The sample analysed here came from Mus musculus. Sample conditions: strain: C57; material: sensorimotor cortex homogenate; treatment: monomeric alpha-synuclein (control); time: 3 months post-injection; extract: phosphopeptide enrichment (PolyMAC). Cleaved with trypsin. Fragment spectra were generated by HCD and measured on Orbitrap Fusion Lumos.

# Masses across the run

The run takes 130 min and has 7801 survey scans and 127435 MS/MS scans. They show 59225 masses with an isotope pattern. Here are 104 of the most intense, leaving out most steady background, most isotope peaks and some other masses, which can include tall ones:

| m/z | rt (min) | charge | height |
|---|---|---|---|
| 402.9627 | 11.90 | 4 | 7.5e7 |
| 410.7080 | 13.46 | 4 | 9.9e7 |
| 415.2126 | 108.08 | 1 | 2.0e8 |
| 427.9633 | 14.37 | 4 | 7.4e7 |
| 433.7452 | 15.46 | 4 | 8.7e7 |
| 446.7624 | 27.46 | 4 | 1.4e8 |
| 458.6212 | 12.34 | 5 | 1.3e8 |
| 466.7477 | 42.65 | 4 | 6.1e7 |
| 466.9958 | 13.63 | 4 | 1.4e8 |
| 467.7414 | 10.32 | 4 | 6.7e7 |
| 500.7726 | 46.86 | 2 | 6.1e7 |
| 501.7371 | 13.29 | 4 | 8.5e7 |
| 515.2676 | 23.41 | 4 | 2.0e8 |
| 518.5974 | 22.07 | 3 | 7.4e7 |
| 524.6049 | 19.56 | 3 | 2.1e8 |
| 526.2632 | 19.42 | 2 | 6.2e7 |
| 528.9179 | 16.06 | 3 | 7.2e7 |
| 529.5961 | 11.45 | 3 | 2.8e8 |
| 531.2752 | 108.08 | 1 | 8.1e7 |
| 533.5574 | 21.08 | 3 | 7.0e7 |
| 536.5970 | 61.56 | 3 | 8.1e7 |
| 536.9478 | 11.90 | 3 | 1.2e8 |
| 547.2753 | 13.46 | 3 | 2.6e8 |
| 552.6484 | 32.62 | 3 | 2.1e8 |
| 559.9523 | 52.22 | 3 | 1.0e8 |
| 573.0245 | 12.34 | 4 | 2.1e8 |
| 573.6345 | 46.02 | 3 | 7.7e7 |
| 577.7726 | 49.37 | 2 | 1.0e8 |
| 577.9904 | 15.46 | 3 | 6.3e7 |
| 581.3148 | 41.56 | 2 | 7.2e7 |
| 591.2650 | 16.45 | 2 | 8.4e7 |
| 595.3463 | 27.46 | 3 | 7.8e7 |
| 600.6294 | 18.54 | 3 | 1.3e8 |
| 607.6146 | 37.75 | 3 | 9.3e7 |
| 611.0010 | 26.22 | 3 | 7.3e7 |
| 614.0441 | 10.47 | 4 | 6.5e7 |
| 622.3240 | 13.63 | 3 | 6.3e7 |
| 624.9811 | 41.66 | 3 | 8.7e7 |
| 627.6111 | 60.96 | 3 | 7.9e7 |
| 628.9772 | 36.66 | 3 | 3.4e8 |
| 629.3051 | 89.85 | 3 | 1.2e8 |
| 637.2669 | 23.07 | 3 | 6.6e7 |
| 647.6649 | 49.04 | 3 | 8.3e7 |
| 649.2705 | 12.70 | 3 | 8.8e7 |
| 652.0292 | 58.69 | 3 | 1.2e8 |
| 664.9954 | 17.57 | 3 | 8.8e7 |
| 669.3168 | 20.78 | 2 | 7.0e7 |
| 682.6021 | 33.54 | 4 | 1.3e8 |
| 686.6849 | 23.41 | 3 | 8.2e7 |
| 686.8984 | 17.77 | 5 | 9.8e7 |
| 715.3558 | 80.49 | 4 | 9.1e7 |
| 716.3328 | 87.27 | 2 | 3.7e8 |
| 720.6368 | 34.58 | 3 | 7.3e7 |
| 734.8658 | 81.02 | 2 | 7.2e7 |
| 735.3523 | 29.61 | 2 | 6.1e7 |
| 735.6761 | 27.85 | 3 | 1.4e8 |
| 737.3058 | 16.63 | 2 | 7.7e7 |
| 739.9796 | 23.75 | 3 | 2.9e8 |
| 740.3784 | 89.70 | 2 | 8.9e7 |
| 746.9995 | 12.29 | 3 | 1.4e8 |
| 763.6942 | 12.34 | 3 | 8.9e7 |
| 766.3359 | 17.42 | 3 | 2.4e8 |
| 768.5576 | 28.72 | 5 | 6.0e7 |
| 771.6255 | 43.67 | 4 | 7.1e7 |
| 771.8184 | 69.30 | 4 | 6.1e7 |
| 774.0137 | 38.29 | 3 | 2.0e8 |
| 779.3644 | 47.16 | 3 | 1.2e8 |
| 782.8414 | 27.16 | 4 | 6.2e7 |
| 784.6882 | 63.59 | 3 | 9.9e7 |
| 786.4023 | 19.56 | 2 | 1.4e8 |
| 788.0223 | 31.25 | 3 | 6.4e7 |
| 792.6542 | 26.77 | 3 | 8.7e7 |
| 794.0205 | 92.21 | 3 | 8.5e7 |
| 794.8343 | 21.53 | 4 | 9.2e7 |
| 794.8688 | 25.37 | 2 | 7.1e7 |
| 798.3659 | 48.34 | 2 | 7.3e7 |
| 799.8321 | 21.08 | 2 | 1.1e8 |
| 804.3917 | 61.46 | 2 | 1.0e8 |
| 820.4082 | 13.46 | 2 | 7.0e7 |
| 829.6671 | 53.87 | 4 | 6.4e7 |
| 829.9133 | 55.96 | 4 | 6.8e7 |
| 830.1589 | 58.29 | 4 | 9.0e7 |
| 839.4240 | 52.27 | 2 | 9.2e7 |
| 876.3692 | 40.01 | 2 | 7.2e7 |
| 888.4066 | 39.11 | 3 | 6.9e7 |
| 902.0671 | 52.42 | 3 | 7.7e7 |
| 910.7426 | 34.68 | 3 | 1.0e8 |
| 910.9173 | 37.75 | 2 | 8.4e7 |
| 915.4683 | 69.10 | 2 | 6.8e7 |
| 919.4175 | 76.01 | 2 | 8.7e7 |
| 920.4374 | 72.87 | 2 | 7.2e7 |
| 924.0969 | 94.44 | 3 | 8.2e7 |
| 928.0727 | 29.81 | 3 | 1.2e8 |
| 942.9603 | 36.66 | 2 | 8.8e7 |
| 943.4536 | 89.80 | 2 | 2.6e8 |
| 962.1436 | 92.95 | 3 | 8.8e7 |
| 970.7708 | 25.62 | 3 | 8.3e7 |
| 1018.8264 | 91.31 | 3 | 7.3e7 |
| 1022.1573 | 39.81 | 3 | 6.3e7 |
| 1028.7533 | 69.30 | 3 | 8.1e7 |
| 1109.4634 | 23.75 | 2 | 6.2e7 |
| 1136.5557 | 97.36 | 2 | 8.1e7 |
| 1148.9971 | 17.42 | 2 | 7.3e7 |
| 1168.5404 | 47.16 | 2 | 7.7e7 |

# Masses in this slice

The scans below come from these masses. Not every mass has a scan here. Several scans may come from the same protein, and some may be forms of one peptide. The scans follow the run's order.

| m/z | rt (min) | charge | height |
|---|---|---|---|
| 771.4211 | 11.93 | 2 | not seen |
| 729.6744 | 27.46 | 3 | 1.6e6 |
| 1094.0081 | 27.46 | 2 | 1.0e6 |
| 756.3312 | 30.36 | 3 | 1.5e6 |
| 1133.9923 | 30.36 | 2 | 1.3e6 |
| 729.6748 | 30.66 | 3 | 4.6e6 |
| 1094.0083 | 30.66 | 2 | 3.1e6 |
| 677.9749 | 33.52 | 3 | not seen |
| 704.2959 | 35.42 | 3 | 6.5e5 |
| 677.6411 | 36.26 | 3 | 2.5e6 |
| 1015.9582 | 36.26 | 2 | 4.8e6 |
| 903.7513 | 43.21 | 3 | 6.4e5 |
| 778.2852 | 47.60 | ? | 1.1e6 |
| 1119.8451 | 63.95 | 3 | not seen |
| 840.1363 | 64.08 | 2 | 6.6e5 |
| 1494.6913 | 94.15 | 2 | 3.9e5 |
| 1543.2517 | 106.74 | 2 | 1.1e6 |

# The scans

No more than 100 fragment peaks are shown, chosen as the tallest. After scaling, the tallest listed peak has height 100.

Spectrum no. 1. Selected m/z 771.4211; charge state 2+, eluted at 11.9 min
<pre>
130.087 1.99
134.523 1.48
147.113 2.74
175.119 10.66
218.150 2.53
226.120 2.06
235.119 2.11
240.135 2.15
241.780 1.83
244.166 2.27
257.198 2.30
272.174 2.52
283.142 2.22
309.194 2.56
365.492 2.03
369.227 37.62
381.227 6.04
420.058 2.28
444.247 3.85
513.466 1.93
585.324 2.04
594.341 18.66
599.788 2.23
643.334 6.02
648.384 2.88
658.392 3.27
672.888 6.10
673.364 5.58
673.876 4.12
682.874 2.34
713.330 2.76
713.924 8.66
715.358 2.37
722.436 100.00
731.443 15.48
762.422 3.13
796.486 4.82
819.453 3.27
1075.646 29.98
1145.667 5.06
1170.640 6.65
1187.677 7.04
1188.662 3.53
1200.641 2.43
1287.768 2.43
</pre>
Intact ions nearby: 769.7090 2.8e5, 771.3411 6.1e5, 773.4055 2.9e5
Top candidate: KKPNATRPVT[Phospho]PPR
Confidence in the match: confident, 99%
Not ruled out: n/a
Protein: Serine/threonine-protein phosphatase PP1-gamma catalytic subunit (Ppp1cc, P63087)
Fragment matches:
- y1, 175.119
- y2, 272.174
- y3, 369.227
- y11^2, 643.334
- b2, 257.198
- b7, 796.486
- y6-H3PO4, 648.384
- y11-H3PO4, 1187.677
- y11-H3PO4^2, 594.341
- y12-H3PO4^2, 658.392
- b10-H3PO4, 1075.646
- p-H3PO4^2, 722.436
- p-H2O^2, 762.422
- internal-PNA, 283.142

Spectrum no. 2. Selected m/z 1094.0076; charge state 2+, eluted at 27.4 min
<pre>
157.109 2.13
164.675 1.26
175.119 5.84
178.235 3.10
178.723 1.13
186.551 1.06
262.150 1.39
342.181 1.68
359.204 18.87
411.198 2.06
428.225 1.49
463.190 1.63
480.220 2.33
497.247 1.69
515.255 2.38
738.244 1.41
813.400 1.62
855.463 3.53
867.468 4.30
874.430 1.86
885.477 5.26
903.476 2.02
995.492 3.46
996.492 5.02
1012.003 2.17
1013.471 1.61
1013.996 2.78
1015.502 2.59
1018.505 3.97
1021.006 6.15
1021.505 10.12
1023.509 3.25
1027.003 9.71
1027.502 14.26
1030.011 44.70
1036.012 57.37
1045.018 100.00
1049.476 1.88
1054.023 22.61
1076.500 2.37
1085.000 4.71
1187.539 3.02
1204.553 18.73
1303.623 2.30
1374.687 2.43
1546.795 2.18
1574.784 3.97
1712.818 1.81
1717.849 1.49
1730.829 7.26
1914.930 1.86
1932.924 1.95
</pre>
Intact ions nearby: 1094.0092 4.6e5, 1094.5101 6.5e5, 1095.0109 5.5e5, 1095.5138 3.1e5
Top candidate: RQSSVTSQSQDVASLSS[Phospho]PSR
Confidence in the match: fairly confident, 95%
Not ruled out: n/a
Protein: Calcium-transporting ATPase (Atp2b2, S4R1C4)
Fragment matches:
- y1, 175.119
- y2, 262.150
- y3, 359.204
- b8, 874.430
- b11, 1204.553
- b12, 1303.623
- b15, 1574.784
- y1-H2O, 157.109
- y3-NH3, 342.181
- y4-H3PO4, 428.225
- y5-H3PO4, 515.255
- y9-H3PO4, 885.477
- y17-H3PO4, 1717.849
- y19-H3PO4, 1932.924
- b11-NH3, 1187.539
- b17-H3PO4, 1730.829
- b19-H3PO4, 1914.930
- p-H3PO4^2, 1045.018
- p-H2O^2, 1085.000

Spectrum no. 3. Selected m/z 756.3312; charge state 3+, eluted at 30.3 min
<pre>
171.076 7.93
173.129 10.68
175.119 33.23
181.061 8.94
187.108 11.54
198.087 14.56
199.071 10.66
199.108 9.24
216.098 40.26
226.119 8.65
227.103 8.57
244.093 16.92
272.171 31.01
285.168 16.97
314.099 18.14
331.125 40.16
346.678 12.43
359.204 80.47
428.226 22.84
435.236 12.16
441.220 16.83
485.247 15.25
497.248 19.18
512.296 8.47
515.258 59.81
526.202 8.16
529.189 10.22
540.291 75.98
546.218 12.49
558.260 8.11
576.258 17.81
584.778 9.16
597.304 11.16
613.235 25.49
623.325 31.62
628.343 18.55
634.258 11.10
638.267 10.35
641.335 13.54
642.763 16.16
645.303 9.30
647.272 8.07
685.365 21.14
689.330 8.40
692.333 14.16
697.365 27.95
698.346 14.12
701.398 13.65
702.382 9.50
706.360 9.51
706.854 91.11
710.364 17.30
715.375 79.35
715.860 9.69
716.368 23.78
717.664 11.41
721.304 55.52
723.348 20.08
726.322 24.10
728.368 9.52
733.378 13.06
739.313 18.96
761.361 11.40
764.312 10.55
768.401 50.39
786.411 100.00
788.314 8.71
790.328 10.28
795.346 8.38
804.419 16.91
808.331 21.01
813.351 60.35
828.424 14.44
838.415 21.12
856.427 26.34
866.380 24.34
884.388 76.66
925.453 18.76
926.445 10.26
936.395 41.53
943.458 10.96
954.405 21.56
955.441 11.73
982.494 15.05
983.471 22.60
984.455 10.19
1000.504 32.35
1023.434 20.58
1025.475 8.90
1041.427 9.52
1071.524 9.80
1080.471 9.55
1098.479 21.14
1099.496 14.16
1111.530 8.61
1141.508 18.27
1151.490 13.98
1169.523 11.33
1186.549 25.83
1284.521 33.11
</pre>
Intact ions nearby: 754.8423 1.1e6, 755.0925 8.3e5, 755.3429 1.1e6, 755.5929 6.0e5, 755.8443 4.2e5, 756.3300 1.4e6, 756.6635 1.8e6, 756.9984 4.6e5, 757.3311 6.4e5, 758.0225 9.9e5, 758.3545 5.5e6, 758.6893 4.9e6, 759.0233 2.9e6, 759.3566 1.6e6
Relative to scan 2, the neutral mass is about 79.97 Da heavier. Shared peaks include scan 2's y1 and y3. Moved by the same mass: that scan's b8 to 954.405, b11 to 1284.521.
Top candidate: RQS[Phospho]SVTSQSQDVASLSS[Phospho]PSR
Confidence in the match: tentative, 50%
Not ruled out: RQSS[Phospho]VTSQSQDVASLSS[Phospho]PSR [tentative, 45%]
Positional isomers that this scan does not fully resolve.
Protein: Calcium-transporting ATPase (Atp2b2, S4R1C4)
Fragment matches (first sequence):
- y1, 175.119
- y3, 359.204
- y4, 526.202
- y5, 613.235
- y6, 726.322
- y7, 813.351
- y8, 884.388
- y10, 1098.479
- b2, 285.168
- b5, 638.267
- b6, 739.313
- b8, 954.405
- b9, 1041.427
- b11, 1284.521
- b11^2, 642.763
- y4-H3PO4, 428.226
- y5-H3PO4, 515.258
- y6-H3PO4, 628.343
- y7-H3PO4, 715.375
- y7-H2O, 795.346
- y8-H3PO4, 786.411
- y8-H2O, 866.380
- y10-H3PO4, 1000.504
- y10-H2O, 1080.471
- b4-H3PO4, 441.220
- b5-H3PO4, 540.291
- b6-H3PO4, 641.335
- b6-H2O, 721.304
- b7-H3PO4, 728.368
- b7-H2O, 808.331
- b8-H3PO4, 856.427
- b8-H2O, 936.395
- b9-H3PO4, 943.458
- b9-H2O, 1023.434
- b10-H3PO4, 1071.524
- b10-H2O, 1151.490
- b11-H3PO4, 1186.549
- b11-NH3^2, 634.258
- internal-SV, 187.108
- internal-SQ-H2O, 198.087
- internal-SQ, 216.098
- internal-QD, 244.093
- internal-SQD, 331.125

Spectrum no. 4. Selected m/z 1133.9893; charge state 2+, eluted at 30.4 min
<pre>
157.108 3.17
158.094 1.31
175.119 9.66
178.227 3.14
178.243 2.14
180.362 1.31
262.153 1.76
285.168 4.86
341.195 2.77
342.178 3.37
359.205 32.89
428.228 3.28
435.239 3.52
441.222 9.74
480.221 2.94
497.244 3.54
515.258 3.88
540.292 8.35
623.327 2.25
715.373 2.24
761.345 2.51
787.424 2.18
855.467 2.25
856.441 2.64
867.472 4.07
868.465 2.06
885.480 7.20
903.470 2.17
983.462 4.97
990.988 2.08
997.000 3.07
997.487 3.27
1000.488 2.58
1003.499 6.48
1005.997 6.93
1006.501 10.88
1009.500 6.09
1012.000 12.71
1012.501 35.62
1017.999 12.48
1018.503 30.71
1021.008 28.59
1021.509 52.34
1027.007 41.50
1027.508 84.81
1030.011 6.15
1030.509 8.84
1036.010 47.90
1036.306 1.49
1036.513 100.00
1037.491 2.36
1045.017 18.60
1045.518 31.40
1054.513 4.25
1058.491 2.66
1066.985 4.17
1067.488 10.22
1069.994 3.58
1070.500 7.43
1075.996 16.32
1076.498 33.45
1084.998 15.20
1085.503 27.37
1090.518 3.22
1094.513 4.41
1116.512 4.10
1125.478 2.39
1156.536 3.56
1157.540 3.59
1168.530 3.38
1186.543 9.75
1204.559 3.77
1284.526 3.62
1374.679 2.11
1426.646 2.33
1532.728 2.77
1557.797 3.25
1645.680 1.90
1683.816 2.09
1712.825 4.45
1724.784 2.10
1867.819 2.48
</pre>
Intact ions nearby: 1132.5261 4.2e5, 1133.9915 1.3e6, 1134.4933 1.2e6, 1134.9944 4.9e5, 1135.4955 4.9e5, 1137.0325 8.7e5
Top candidate: RQSS[Phospho]VTSQSQDVASLSS[Phospho]PSR
Confidence in the match: tentative, 45%
Not ruled out: RQS[Phospho]SVTSQSQDVASLSS[Phospho]PSR [doubtful, 30%]
Positional isomers that this scan does not fully resolve.
Protein: Calcium-transporting ATPase (Atp2b2, S4R1C4), if the peptide is right
Fragment matches (first sequence):
- y1, 175.119
- y2, 262.153
- y3, 359.205
- y9, 983.462
- b2, 285.168
- b11, 1284.526
- y1-H2O, 157.108
- y1-NH3, 158.094
- y3-H2O, 341.195
- y3-NH3, 342.178
- y4-H3PO4, 428.228
- y5-H3PO4, 515.258
- y7-H3PO4, 715.373
- y9-H3PO4, 885.480
- b4-H3PO4, 441.222
- b5-H3PO4, 540.292
- b11-H3PO4, 1186.543
- p-H3PO4^2, 1084.998
- p-NH3^2, 1125.478
- p-H3PO4^2 13C, 1085.503

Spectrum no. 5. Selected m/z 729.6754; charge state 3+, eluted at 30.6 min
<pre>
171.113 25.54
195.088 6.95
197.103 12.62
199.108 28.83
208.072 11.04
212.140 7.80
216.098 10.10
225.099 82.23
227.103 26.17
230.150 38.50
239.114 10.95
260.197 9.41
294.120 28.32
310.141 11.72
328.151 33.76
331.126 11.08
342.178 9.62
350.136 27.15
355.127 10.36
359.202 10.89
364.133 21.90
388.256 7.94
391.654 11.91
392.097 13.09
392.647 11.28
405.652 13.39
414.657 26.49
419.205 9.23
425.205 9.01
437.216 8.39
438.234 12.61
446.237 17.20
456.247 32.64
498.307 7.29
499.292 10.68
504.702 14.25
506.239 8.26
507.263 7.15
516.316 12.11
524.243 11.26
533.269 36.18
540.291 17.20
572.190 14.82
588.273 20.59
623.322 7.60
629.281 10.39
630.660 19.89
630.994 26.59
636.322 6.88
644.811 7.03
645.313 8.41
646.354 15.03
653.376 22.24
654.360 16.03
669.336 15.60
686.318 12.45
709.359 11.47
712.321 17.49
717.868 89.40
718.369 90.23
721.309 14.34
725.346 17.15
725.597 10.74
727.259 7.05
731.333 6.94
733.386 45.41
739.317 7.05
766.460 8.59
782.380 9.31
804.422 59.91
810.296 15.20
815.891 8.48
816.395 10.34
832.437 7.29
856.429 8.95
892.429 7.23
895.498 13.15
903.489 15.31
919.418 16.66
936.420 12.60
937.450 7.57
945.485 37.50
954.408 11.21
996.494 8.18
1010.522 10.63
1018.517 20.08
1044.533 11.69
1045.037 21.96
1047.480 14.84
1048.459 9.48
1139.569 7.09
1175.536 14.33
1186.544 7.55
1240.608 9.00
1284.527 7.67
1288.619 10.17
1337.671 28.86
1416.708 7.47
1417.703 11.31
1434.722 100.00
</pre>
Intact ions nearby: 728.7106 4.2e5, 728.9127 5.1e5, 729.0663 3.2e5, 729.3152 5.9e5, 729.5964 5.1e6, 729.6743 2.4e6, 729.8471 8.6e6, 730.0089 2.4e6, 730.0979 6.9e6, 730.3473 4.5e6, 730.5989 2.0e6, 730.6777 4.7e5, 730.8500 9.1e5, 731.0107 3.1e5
Top candidate: RQSS[Phospho]VTSQSQDVASLSSPSR
Confidence in the match: tentative, 50%
Not ruled out: RQS[Phospho]SVTSQSQDVASLSSPSR [tentative, 45%]
Positional isomers that this scan does not fully resolve.
Protein: Calcium-transporting ATPase (Atp2b2, S4R1C4)
Fragment matches (first sequence):
- y3, 359.202
- y4, 446.237
- y5, 533.269
- y6, 646.354
- y7, 733.386
- y8, 804.422
- y9, 903.489
- y10, 1018.517
- b6, 739.317
- b8, 954.408
- b11, 1284.527
- y3-NH3, 342.178
- y16-NH3^2, 816.395
- b5-H3PO4, 540.291
- b6-H2O, 721.309
- b8-H3PO4, 856.429
- b11-H3PO4, 1186.544

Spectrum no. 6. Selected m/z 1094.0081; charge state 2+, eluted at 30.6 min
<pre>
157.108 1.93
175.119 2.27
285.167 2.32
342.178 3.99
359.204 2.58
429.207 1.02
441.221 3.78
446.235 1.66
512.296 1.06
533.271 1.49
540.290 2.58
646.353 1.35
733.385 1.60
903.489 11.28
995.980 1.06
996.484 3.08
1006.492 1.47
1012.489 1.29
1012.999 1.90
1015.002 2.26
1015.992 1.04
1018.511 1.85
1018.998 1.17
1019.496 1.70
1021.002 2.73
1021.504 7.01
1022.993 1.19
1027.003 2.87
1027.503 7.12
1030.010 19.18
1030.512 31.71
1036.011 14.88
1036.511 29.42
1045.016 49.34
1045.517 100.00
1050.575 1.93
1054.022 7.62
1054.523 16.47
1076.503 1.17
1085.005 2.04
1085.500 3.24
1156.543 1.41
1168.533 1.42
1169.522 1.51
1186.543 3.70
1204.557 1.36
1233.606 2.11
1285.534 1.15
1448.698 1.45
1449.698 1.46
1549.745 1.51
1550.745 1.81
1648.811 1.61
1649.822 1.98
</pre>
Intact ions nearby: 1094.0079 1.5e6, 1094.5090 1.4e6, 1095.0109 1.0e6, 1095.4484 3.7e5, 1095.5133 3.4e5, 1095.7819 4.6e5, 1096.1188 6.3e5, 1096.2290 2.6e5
Top candidate: RQS[Phospho]SVTSQSQDVASLSSPSR
Confidence in the match: tentative, 50%
Not ruled out: RQSS[Phospho]VTSQSQDVASLSSPSR [tentative, 50%]
Positional isomers that this scan does not fully resolve.
Protein: Calcium-transporting ATPase (Atp2b2, S4R1C4)
Fragment matches (first sequence):
- y1, 175.119
- y3, 359.204
- y4, 446.235
- y5, 533.271
- y6, 646.353
- y7, 733.385
- y9, 903.489
- y10, 1018.511
- y12, 1233.606
- y14, 1448.698
- y15, 1549.745
- y16, 1648.811
- b2, 285.167
- y1-H2O, 157.108
- y3-NH3, 342.178
- y4-NH3, 429.207
- b4-H3PO4, 441.221
- b5-H3PO4, 540.290
- b11-H3PO4, 1186.543
- p-H3PO4^2, 1045.016
- p-H2O^2, 1085.005
- p-NH3^2, 1085.500
- p-H3PO4^2 13C, 1045.517
- y14 13C, 1449.698
- y15 13C, 1550.745
- y16 13C, 1649.822

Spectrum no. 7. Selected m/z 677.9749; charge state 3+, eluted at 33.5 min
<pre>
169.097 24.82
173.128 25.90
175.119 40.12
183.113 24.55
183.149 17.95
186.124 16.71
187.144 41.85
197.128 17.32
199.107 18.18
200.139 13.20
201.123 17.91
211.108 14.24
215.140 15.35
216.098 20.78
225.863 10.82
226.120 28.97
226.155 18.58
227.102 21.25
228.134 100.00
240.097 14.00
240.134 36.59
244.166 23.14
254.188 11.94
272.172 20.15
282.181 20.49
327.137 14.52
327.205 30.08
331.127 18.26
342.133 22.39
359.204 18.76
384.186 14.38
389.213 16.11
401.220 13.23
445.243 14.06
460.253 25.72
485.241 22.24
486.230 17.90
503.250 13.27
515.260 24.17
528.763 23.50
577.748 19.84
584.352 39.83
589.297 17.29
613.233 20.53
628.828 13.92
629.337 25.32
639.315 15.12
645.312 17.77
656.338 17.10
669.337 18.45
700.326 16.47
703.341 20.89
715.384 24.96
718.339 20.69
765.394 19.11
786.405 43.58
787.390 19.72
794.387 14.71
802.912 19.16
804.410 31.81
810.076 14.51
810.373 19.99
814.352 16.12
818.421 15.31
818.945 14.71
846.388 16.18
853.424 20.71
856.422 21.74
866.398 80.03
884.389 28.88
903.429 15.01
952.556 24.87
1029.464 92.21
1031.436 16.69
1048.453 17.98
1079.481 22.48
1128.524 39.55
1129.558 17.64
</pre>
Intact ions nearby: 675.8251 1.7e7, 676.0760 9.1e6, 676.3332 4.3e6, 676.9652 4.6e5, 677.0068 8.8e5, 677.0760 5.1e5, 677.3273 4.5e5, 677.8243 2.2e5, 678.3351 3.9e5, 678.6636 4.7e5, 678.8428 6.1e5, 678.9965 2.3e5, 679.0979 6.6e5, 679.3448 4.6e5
Top candidate: QSSVTSQSQDVASLSS[Phospho]PSR isolated at M+1
Confidence in the match: tentative, 60%
Not ruled out: QSSVTSQSQDVASLS[Phospho]SPSR isolated at M+1 [doubtful, 35%]
Positional isomers that this scan does not fully resolve.
Protein: Calcium-transporting ATPase (Atp2b2, S4R1C4)
Fragment matches (first sequence):
- y1, 175.119
- y3, 359.204
- y5, 613.233
- y8, 884.389
- b2, 216.098
- b5, 503.250
- b7, 718.339
- b10, 1048.453
- y5-H3PO4, 515.260
- y7-H3PO4, 715.384
- y8-H3PO4, 786.405
- b4-H2O, 384.186
- b5-H2O, 485.241
- b7-H2O, 700.326
- b10-NH3, 1031.436

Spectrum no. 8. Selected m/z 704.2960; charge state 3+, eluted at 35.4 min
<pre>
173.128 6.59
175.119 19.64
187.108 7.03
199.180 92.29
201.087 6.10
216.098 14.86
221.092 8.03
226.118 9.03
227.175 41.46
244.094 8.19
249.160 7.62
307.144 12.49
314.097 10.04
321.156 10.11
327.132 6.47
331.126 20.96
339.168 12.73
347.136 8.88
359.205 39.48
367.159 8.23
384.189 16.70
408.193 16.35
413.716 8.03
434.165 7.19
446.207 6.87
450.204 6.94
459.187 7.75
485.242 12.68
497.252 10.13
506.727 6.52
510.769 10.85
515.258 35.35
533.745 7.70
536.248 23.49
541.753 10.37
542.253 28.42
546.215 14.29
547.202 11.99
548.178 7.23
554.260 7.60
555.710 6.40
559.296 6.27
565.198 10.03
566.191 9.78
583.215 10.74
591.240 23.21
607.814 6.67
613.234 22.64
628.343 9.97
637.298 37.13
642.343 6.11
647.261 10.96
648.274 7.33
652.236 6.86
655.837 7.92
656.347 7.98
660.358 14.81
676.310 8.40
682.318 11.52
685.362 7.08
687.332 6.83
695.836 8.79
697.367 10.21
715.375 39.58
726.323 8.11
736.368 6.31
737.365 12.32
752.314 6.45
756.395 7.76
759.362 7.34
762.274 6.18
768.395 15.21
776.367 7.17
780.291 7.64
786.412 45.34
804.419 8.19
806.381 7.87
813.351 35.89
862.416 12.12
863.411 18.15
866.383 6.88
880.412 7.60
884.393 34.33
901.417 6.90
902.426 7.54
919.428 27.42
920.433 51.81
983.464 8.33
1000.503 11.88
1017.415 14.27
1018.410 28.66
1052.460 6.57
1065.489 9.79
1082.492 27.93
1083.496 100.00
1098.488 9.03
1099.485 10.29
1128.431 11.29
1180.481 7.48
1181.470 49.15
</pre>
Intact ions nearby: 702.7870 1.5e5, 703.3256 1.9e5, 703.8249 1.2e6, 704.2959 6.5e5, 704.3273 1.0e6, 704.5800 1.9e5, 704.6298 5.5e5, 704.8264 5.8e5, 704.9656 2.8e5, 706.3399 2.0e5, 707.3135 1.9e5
Compared with scan 2, the neutral mass is about 76.13 Da lighter. The peaks in common include that scan's y1 and y3. Shifted by that mass: scan 2's b11 to 1128.431 (b10 here).
Top candidate: QSS[Phospho]VTSQSQDVASLSS[Phospho]PSR
Confidence in the match: leaning, 75%
Not ruled out: QSS[Phospho]VTSQSQDVASLS[Phospho]SPSR [doubtful, 15%]; QS[Phospho]SVTSQSQDVASLSS[Phospho]PSR [doubtful, 5%]
Positional isomers that this scan does not fully resolve.
Protein: Calcium-transporting ATPase (Atp2b2, S4R1C4)
Fragment matches (first sequence):
- y1, 175.119
- y3, 359.205
- y5, 613.234
- y6, 726.323
- y7, 813.351
- y8, 884.393
- y9, 983.464
- y10, 1098.488
- b2, 216.098
- b5, 583.215
- b10, 1128.431
- y5-H3PO4, 515.258
- y6-H3PO4, 628.343
- y7-H3PO4, 715.375
- y8-H3PO4, 786.412
- y8-H2O, 866.383
- y10-H3PO4, 1000.503
- b4-H3PO4, 384.189
- b5-H3PO4, 485.242
- b5-H2O, 565.198
- b5-NH3, 566.191
- b6-H2O, 652.236
- b7-H2O, 780.291
- internal-SQD, 331.126
- internal-QSQD, 459.187
- y10 13C, 1099.485

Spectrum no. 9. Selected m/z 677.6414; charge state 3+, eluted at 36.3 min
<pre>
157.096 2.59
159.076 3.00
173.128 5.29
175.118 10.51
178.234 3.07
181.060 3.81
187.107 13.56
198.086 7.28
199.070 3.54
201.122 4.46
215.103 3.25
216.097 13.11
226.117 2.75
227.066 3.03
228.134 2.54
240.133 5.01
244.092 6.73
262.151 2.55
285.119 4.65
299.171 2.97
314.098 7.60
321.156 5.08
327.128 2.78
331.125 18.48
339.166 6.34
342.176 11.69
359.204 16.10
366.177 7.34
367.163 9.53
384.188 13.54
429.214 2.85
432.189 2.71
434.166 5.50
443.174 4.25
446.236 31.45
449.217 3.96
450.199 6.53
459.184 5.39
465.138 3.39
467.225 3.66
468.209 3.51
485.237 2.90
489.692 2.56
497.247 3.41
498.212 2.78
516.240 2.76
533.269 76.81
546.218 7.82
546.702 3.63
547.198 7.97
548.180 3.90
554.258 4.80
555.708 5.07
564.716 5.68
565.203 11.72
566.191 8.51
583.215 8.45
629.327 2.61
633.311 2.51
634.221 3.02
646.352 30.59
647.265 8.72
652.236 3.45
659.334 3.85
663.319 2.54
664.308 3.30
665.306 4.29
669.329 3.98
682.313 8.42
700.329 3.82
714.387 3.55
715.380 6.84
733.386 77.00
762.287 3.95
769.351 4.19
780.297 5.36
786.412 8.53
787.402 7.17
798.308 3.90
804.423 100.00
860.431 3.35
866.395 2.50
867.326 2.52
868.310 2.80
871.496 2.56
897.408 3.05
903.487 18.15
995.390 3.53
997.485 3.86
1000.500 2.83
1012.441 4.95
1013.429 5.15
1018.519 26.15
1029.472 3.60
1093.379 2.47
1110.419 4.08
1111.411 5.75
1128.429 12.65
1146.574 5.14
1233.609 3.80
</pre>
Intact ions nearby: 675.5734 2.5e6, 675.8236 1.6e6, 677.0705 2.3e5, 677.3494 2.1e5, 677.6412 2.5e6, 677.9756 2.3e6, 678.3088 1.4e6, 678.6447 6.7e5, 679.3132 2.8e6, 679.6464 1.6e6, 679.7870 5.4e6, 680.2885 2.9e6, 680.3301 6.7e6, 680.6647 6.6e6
Relative to scan 2, the neutral mass is about 156.10 Da lighter. The peaks in common include that scan's y1, y2 and y3.
Top candidate: QSS[Phospho]VTSQSQDVASLSSPSR
Confidence in the match: fairly confident, 90%
Not ruled out: QS[Phospho]SVTSQSQDVASLSSPSR [doubtful, 5%]
Positional isomers that this scan does not fully resolve.
Protein: Calcium-transporting ATPase (Atp2b2, S4R1C4)
Fragment matches (first sequence):
- y1, 175.118
- y2, 262.151
- y3, 359.204
- y4, 446.236
- y5, 533.269
- y6, 646.352
- y7, 733.386
- y8, 804.423
- y9, 903.487
- y10, 1018.519
- y11, 1146.574
- y12, 1233.609
- b2, 216.097
- b5, 583.215
- b7, 798.308
- b10, 1128.429
- y3-NH3, 342.176
- y4-NH3, 429.214
- y5-NH3, 516.240
- y6-NH3, 629.327
- y7-H2O, 715.380
- y8-H2O, 786.412
- y8-NH3, 787.402
- y10-H2O, 1000.500
- b2-H2O, 198.086
- b2-NH3, 199.070
- b3-H3PO4, 285.119
- b4-H3PO4, 384.188
- b4-NH3, 465.138
- b5-H3PO4, 485.237
- b5-H2O, 565.203
- b5-NH3, 566.191
- b6-H2O, 652.236
- b7-H3PO4, 700.329
- b7-H2O, 780.297
- b8-H2O, 867.326
- b8-NH3, 868.310
- b9-H2O, 995.390
- b10-H2O, 1110.419
- internal-AS, 159.076
- internal-VT-CO, 173.128
- internal-DV-CO, 187.107
- internal-VT, 201.122
- internal-DV, 215.103
- internal-QD, 244.092
- internal-SQD, 331.125
- internal-QSQD, 459.184

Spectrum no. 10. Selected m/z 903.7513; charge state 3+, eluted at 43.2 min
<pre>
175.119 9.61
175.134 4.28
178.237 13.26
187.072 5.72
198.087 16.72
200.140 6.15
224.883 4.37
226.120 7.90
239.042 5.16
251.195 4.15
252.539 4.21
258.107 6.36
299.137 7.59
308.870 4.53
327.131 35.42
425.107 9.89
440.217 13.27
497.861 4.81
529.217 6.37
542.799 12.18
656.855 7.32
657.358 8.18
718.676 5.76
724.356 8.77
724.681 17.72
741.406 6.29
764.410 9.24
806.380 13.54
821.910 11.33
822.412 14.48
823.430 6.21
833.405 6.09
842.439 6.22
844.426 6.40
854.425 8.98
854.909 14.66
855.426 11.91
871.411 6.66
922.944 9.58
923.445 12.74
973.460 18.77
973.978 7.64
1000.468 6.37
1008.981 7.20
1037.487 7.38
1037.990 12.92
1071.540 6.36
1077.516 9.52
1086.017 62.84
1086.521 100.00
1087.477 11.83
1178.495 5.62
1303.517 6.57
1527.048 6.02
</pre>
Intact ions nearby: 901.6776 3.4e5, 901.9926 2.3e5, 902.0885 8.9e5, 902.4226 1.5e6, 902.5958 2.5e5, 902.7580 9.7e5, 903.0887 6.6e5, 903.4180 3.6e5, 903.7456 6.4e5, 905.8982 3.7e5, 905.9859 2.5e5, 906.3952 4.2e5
Top candidate: S[Phospho]AGELPGATSDTNDIDTTAASRPGPAR isolated at M+1
Confidence in the match: fairly confident, 90%
Not ruled out: n/a
Protein: SH2B adapter protein 3 (Sh2b3, O09039)
Fragment matches:
- y1, 175.119
- y11^2, 542.799
- y13^2, 656.855
- y16^2, 821.910
- y18^2, 922.944
- y19^2, 973.460
- y20^2, 1008.981
- y21^2, 1037.487
- y22^2, 1086.017
- b2, 239.042
- b4, 425.107
- y20-NH3^2, 1000.468
- y22-NH3^2, 1077.516
- b3-H3PO4, 198.087
- b4-H3PO4, 327.131
- b5-H3PO4, 440.217
- internal-PGA, 226.120
- internal-AGE, 258.107
- y13^2 13C, 657.358
- y16^2 13C, 822.412
- y18^2 13C, 923.445
- y21^2 13C, 1037.990
- y22^2 13C, 1086.521

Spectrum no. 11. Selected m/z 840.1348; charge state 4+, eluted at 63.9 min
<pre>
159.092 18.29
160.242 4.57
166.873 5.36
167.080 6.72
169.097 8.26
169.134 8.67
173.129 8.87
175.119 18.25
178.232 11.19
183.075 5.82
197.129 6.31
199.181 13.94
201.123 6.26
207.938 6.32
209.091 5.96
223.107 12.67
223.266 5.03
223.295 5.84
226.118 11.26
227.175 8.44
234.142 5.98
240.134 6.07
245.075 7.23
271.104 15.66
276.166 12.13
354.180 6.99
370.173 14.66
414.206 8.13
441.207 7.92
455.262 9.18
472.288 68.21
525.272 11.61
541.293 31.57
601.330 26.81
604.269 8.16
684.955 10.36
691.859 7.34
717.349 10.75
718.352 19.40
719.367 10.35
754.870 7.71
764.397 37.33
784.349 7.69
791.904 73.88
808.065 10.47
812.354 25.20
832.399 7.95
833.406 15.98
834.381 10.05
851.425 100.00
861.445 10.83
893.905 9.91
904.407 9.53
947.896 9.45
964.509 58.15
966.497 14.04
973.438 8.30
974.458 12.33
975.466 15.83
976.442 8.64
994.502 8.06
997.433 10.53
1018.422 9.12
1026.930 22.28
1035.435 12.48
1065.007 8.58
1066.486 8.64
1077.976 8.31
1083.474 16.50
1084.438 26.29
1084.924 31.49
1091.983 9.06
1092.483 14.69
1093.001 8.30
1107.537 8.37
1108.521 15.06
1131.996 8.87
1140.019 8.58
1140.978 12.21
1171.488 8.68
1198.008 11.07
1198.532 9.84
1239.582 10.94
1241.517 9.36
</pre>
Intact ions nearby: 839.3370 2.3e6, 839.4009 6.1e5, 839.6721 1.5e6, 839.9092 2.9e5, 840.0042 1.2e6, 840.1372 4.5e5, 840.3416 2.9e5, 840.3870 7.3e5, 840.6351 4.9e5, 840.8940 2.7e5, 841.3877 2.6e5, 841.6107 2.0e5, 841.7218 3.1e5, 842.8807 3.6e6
Top candidate: NKEQSEQETS[Phospho]DPERGQEDLILSYEPVTR
Confidence in the match: doubtful, 35%
Not ruled out: NKEQS[Phospho]EQETSDPERGQEDLILSYEPVTR [doubtful, 35%]; NKEQSEQET[Phospho]SDPERGQEDLILSYEPVTR [doubtful, 15%]
Positional isomers that this scan does not fully resolve.
Protein: Discs large MAGUK scaffold protein 2 (Dlg2, E9Q2L2)
Fragment matches (first sequence):
- y1, 175.119
- y2, 276.166
- y4, 472.288
- y5, 601.330
- y6, 764.397
- y7, 851.425
- y8, 964.509
- b8, 973.438
- b17^2, 1026.930
- b17^3, 684.955
- b18^2, 1084.438
- b19^2, 1140.978
- y4-NH3, 455.262
- y7-H2O, 833.406
- b2-NH3, 226.118
- b3-H2O, 354.180
- b18-H3PO4^2, 1035.435
- b19-H3PO4^2, 1091.983
- b19-H3PO4^2 13C, 1092.483

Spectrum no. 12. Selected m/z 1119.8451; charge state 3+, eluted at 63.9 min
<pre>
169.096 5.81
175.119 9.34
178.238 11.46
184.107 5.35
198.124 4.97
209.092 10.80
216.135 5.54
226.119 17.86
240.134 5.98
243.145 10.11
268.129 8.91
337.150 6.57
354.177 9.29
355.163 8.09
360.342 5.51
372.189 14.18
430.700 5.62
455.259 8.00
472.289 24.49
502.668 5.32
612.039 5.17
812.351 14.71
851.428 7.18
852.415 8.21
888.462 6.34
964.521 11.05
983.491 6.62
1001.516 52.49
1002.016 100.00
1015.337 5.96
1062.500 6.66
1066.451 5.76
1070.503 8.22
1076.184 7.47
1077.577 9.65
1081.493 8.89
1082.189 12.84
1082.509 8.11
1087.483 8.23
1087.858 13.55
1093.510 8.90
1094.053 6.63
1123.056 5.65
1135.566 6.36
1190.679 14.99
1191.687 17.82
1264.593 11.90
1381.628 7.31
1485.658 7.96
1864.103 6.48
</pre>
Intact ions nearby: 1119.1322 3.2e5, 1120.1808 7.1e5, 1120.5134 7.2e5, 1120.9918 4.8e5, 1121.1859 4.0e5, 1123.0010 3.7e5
Top candidate: NKEQS[Phospho]EQETSDPERGQEDLILSYEPVTR
Confidence in the match: tentative, 40%
Not ruled out: NKEQSEQETS[Phospho]DPERGQEDLILSYEPVTR [doubtful, 30%]; NKEQSEQET[Phospho]SDPERGQEDLILSYEPVTR [doubtful, 20%]
Positional isomers that this scan does not fully resolve.
Protein: Discs large MAGUK scaffold protein 2 (Dlg2, E9Q2L2)
Fragment matches (first sequence):
- y1, 175.119
- y4, 472.289
- y7, 851.428
- y8, 964.521
- y10, 1190.679
- y15^2, 888.462
- y17^2, 1001.516
- b2, 243.145
- b3, 372.189
- y4-NH3, 455.259
- b2-NH3, 226.119
- b3-H2O, 354.177
- b3-NH3, 355.163
- y17^2 13C, 1002.016
- y10 13C, 1191.687

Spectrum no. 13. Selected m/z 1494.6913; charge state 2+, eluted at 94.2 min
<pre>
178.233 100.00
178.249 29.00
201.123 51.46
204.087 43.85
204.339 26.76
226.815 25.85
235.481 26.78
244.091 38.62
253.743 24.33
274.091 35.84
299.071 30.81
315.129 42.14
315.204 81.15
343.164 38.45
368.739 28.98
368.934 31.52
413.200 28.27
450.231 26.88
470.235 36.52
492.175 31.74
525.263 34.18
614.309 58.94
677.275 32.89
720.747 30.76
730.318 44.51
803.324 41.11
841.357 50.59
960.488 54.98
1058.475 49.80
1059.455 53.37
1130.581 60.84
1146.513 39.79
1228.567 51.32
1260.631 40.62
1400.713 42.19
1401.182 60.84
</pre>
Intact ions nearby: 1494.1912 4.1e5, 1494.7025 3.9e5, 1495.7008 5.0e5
Top candidate: SLVQDAPLSDC[Carbamidomethyl]TETIEGLAEQTFS[Phospho]PAK isolated at M+1
Confidence in the match: tentative, 55%
Not ruled out: n/a
Protein: Alpha-adducin (Add1, E9Q1K3), if the peptide is right
Fragment matches:
- y3, 315.204
- y6, 730.318
- y9, 1058.475
- y11, 1228.567
- b2, 201.123
- b6, 614.309
- y7-NH3, 841.357
- y9-H3PO4, 960.488
- y11-H3PO4, 1130.581
- b5-H2O, 525.263
- internal-QDA, 315.129
- internal-VQD, 343.164
- internal-C[Carbamidomethyl]TET, 492.175

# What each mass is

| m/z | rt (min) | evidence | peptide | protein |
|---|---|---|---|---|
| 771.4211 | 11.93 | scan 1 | KKPNATRPVT[Phospho]PPR | Ppp1cc |
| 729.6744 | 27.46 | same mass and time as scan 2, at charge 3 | RQSSVTSQSQDVASLSS[Phospho]PSR | Atp2b2 |
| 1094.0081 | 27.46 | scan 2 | RQSSVTSQSQDVASLSS[Phospho]PSR | Atp2b2 |
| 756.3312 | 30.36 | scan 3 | RQS[Phospho]SVTSQSQDVASLSS[Phospho]PSR (site uncertain) | Atp2b2 |
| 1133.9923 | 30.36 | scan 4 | RQSS[Phospho]VTSQSQDVASLSS[Phospho]PSR (only a guess) | Atp2b2, if the peptide is right |
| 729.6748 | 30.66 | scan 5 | RQSS[Phospho]VTSQSQDVASLSSPSR (site uncertain) | Atp2b2 |
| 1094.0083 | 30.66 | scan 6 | RQS[Phospho]SVTSQSQDVASLSSPSR (site uncertain) | Atp2b2 |
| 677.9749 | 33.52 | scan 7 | QSSVTSQSQDVASLSS[Phospho]PSR isolated at M+1 (site uncertain) | Atp2b2 |
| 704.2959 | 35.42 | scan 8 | QSS[Phospho]VTSQSQDVASLSS[Phospho]PSR (site uncertain) | Atp2b2 |
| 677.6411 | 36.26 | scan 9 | QSS[Phospho]VTSQSQDVASLSSPSR (site uncertain) | Atp2b2 |
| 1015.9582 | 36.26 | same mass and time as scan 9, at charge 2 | QSS[Phospho]VTSQSQDVASLSSPSR (site uncertain) | Atp2b2 |
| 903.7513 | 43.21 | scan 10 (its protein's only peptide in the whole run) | S[Phospho]AGELPGATSDTNDIDTTAASRPGPAR isolated at M+1 | Sh2b3 (rests on one peptide) |
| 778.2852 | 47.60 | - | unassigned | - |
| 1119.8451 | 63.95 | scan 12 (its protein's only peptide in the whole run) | NKEQS[Phospho]EQETSDPERGQEDLILSYEPVTR (site uncertain) | Dlg2 (rests on one peptide) |
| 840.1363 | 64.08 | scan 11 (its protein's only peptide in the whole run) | NKEQSEQETS[Phospho]DPERGQEDLILSYEPVTR (site uncertain) | Dlg2 (rests on one peptide) |
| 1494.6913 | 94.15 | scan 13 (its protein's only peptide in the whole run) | SLVQDAPLSDC[Carbamidomethyl]TETIEGLAEQTFS[Phospho]PAK isolated at M+1 (uncertain) | Add1, if the peptide is right (rests on one peptide) |
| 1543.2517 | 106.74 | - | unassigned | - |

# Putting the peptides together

- Scans 2, 3, 5, 6, 7, 8 and 9: 2 peptides of Calcium-transporting ATPase (Atp2b2, S4R1C4). These scans cover residues 1114-1133 of its 1154 residues. Scan 4 may belong here too.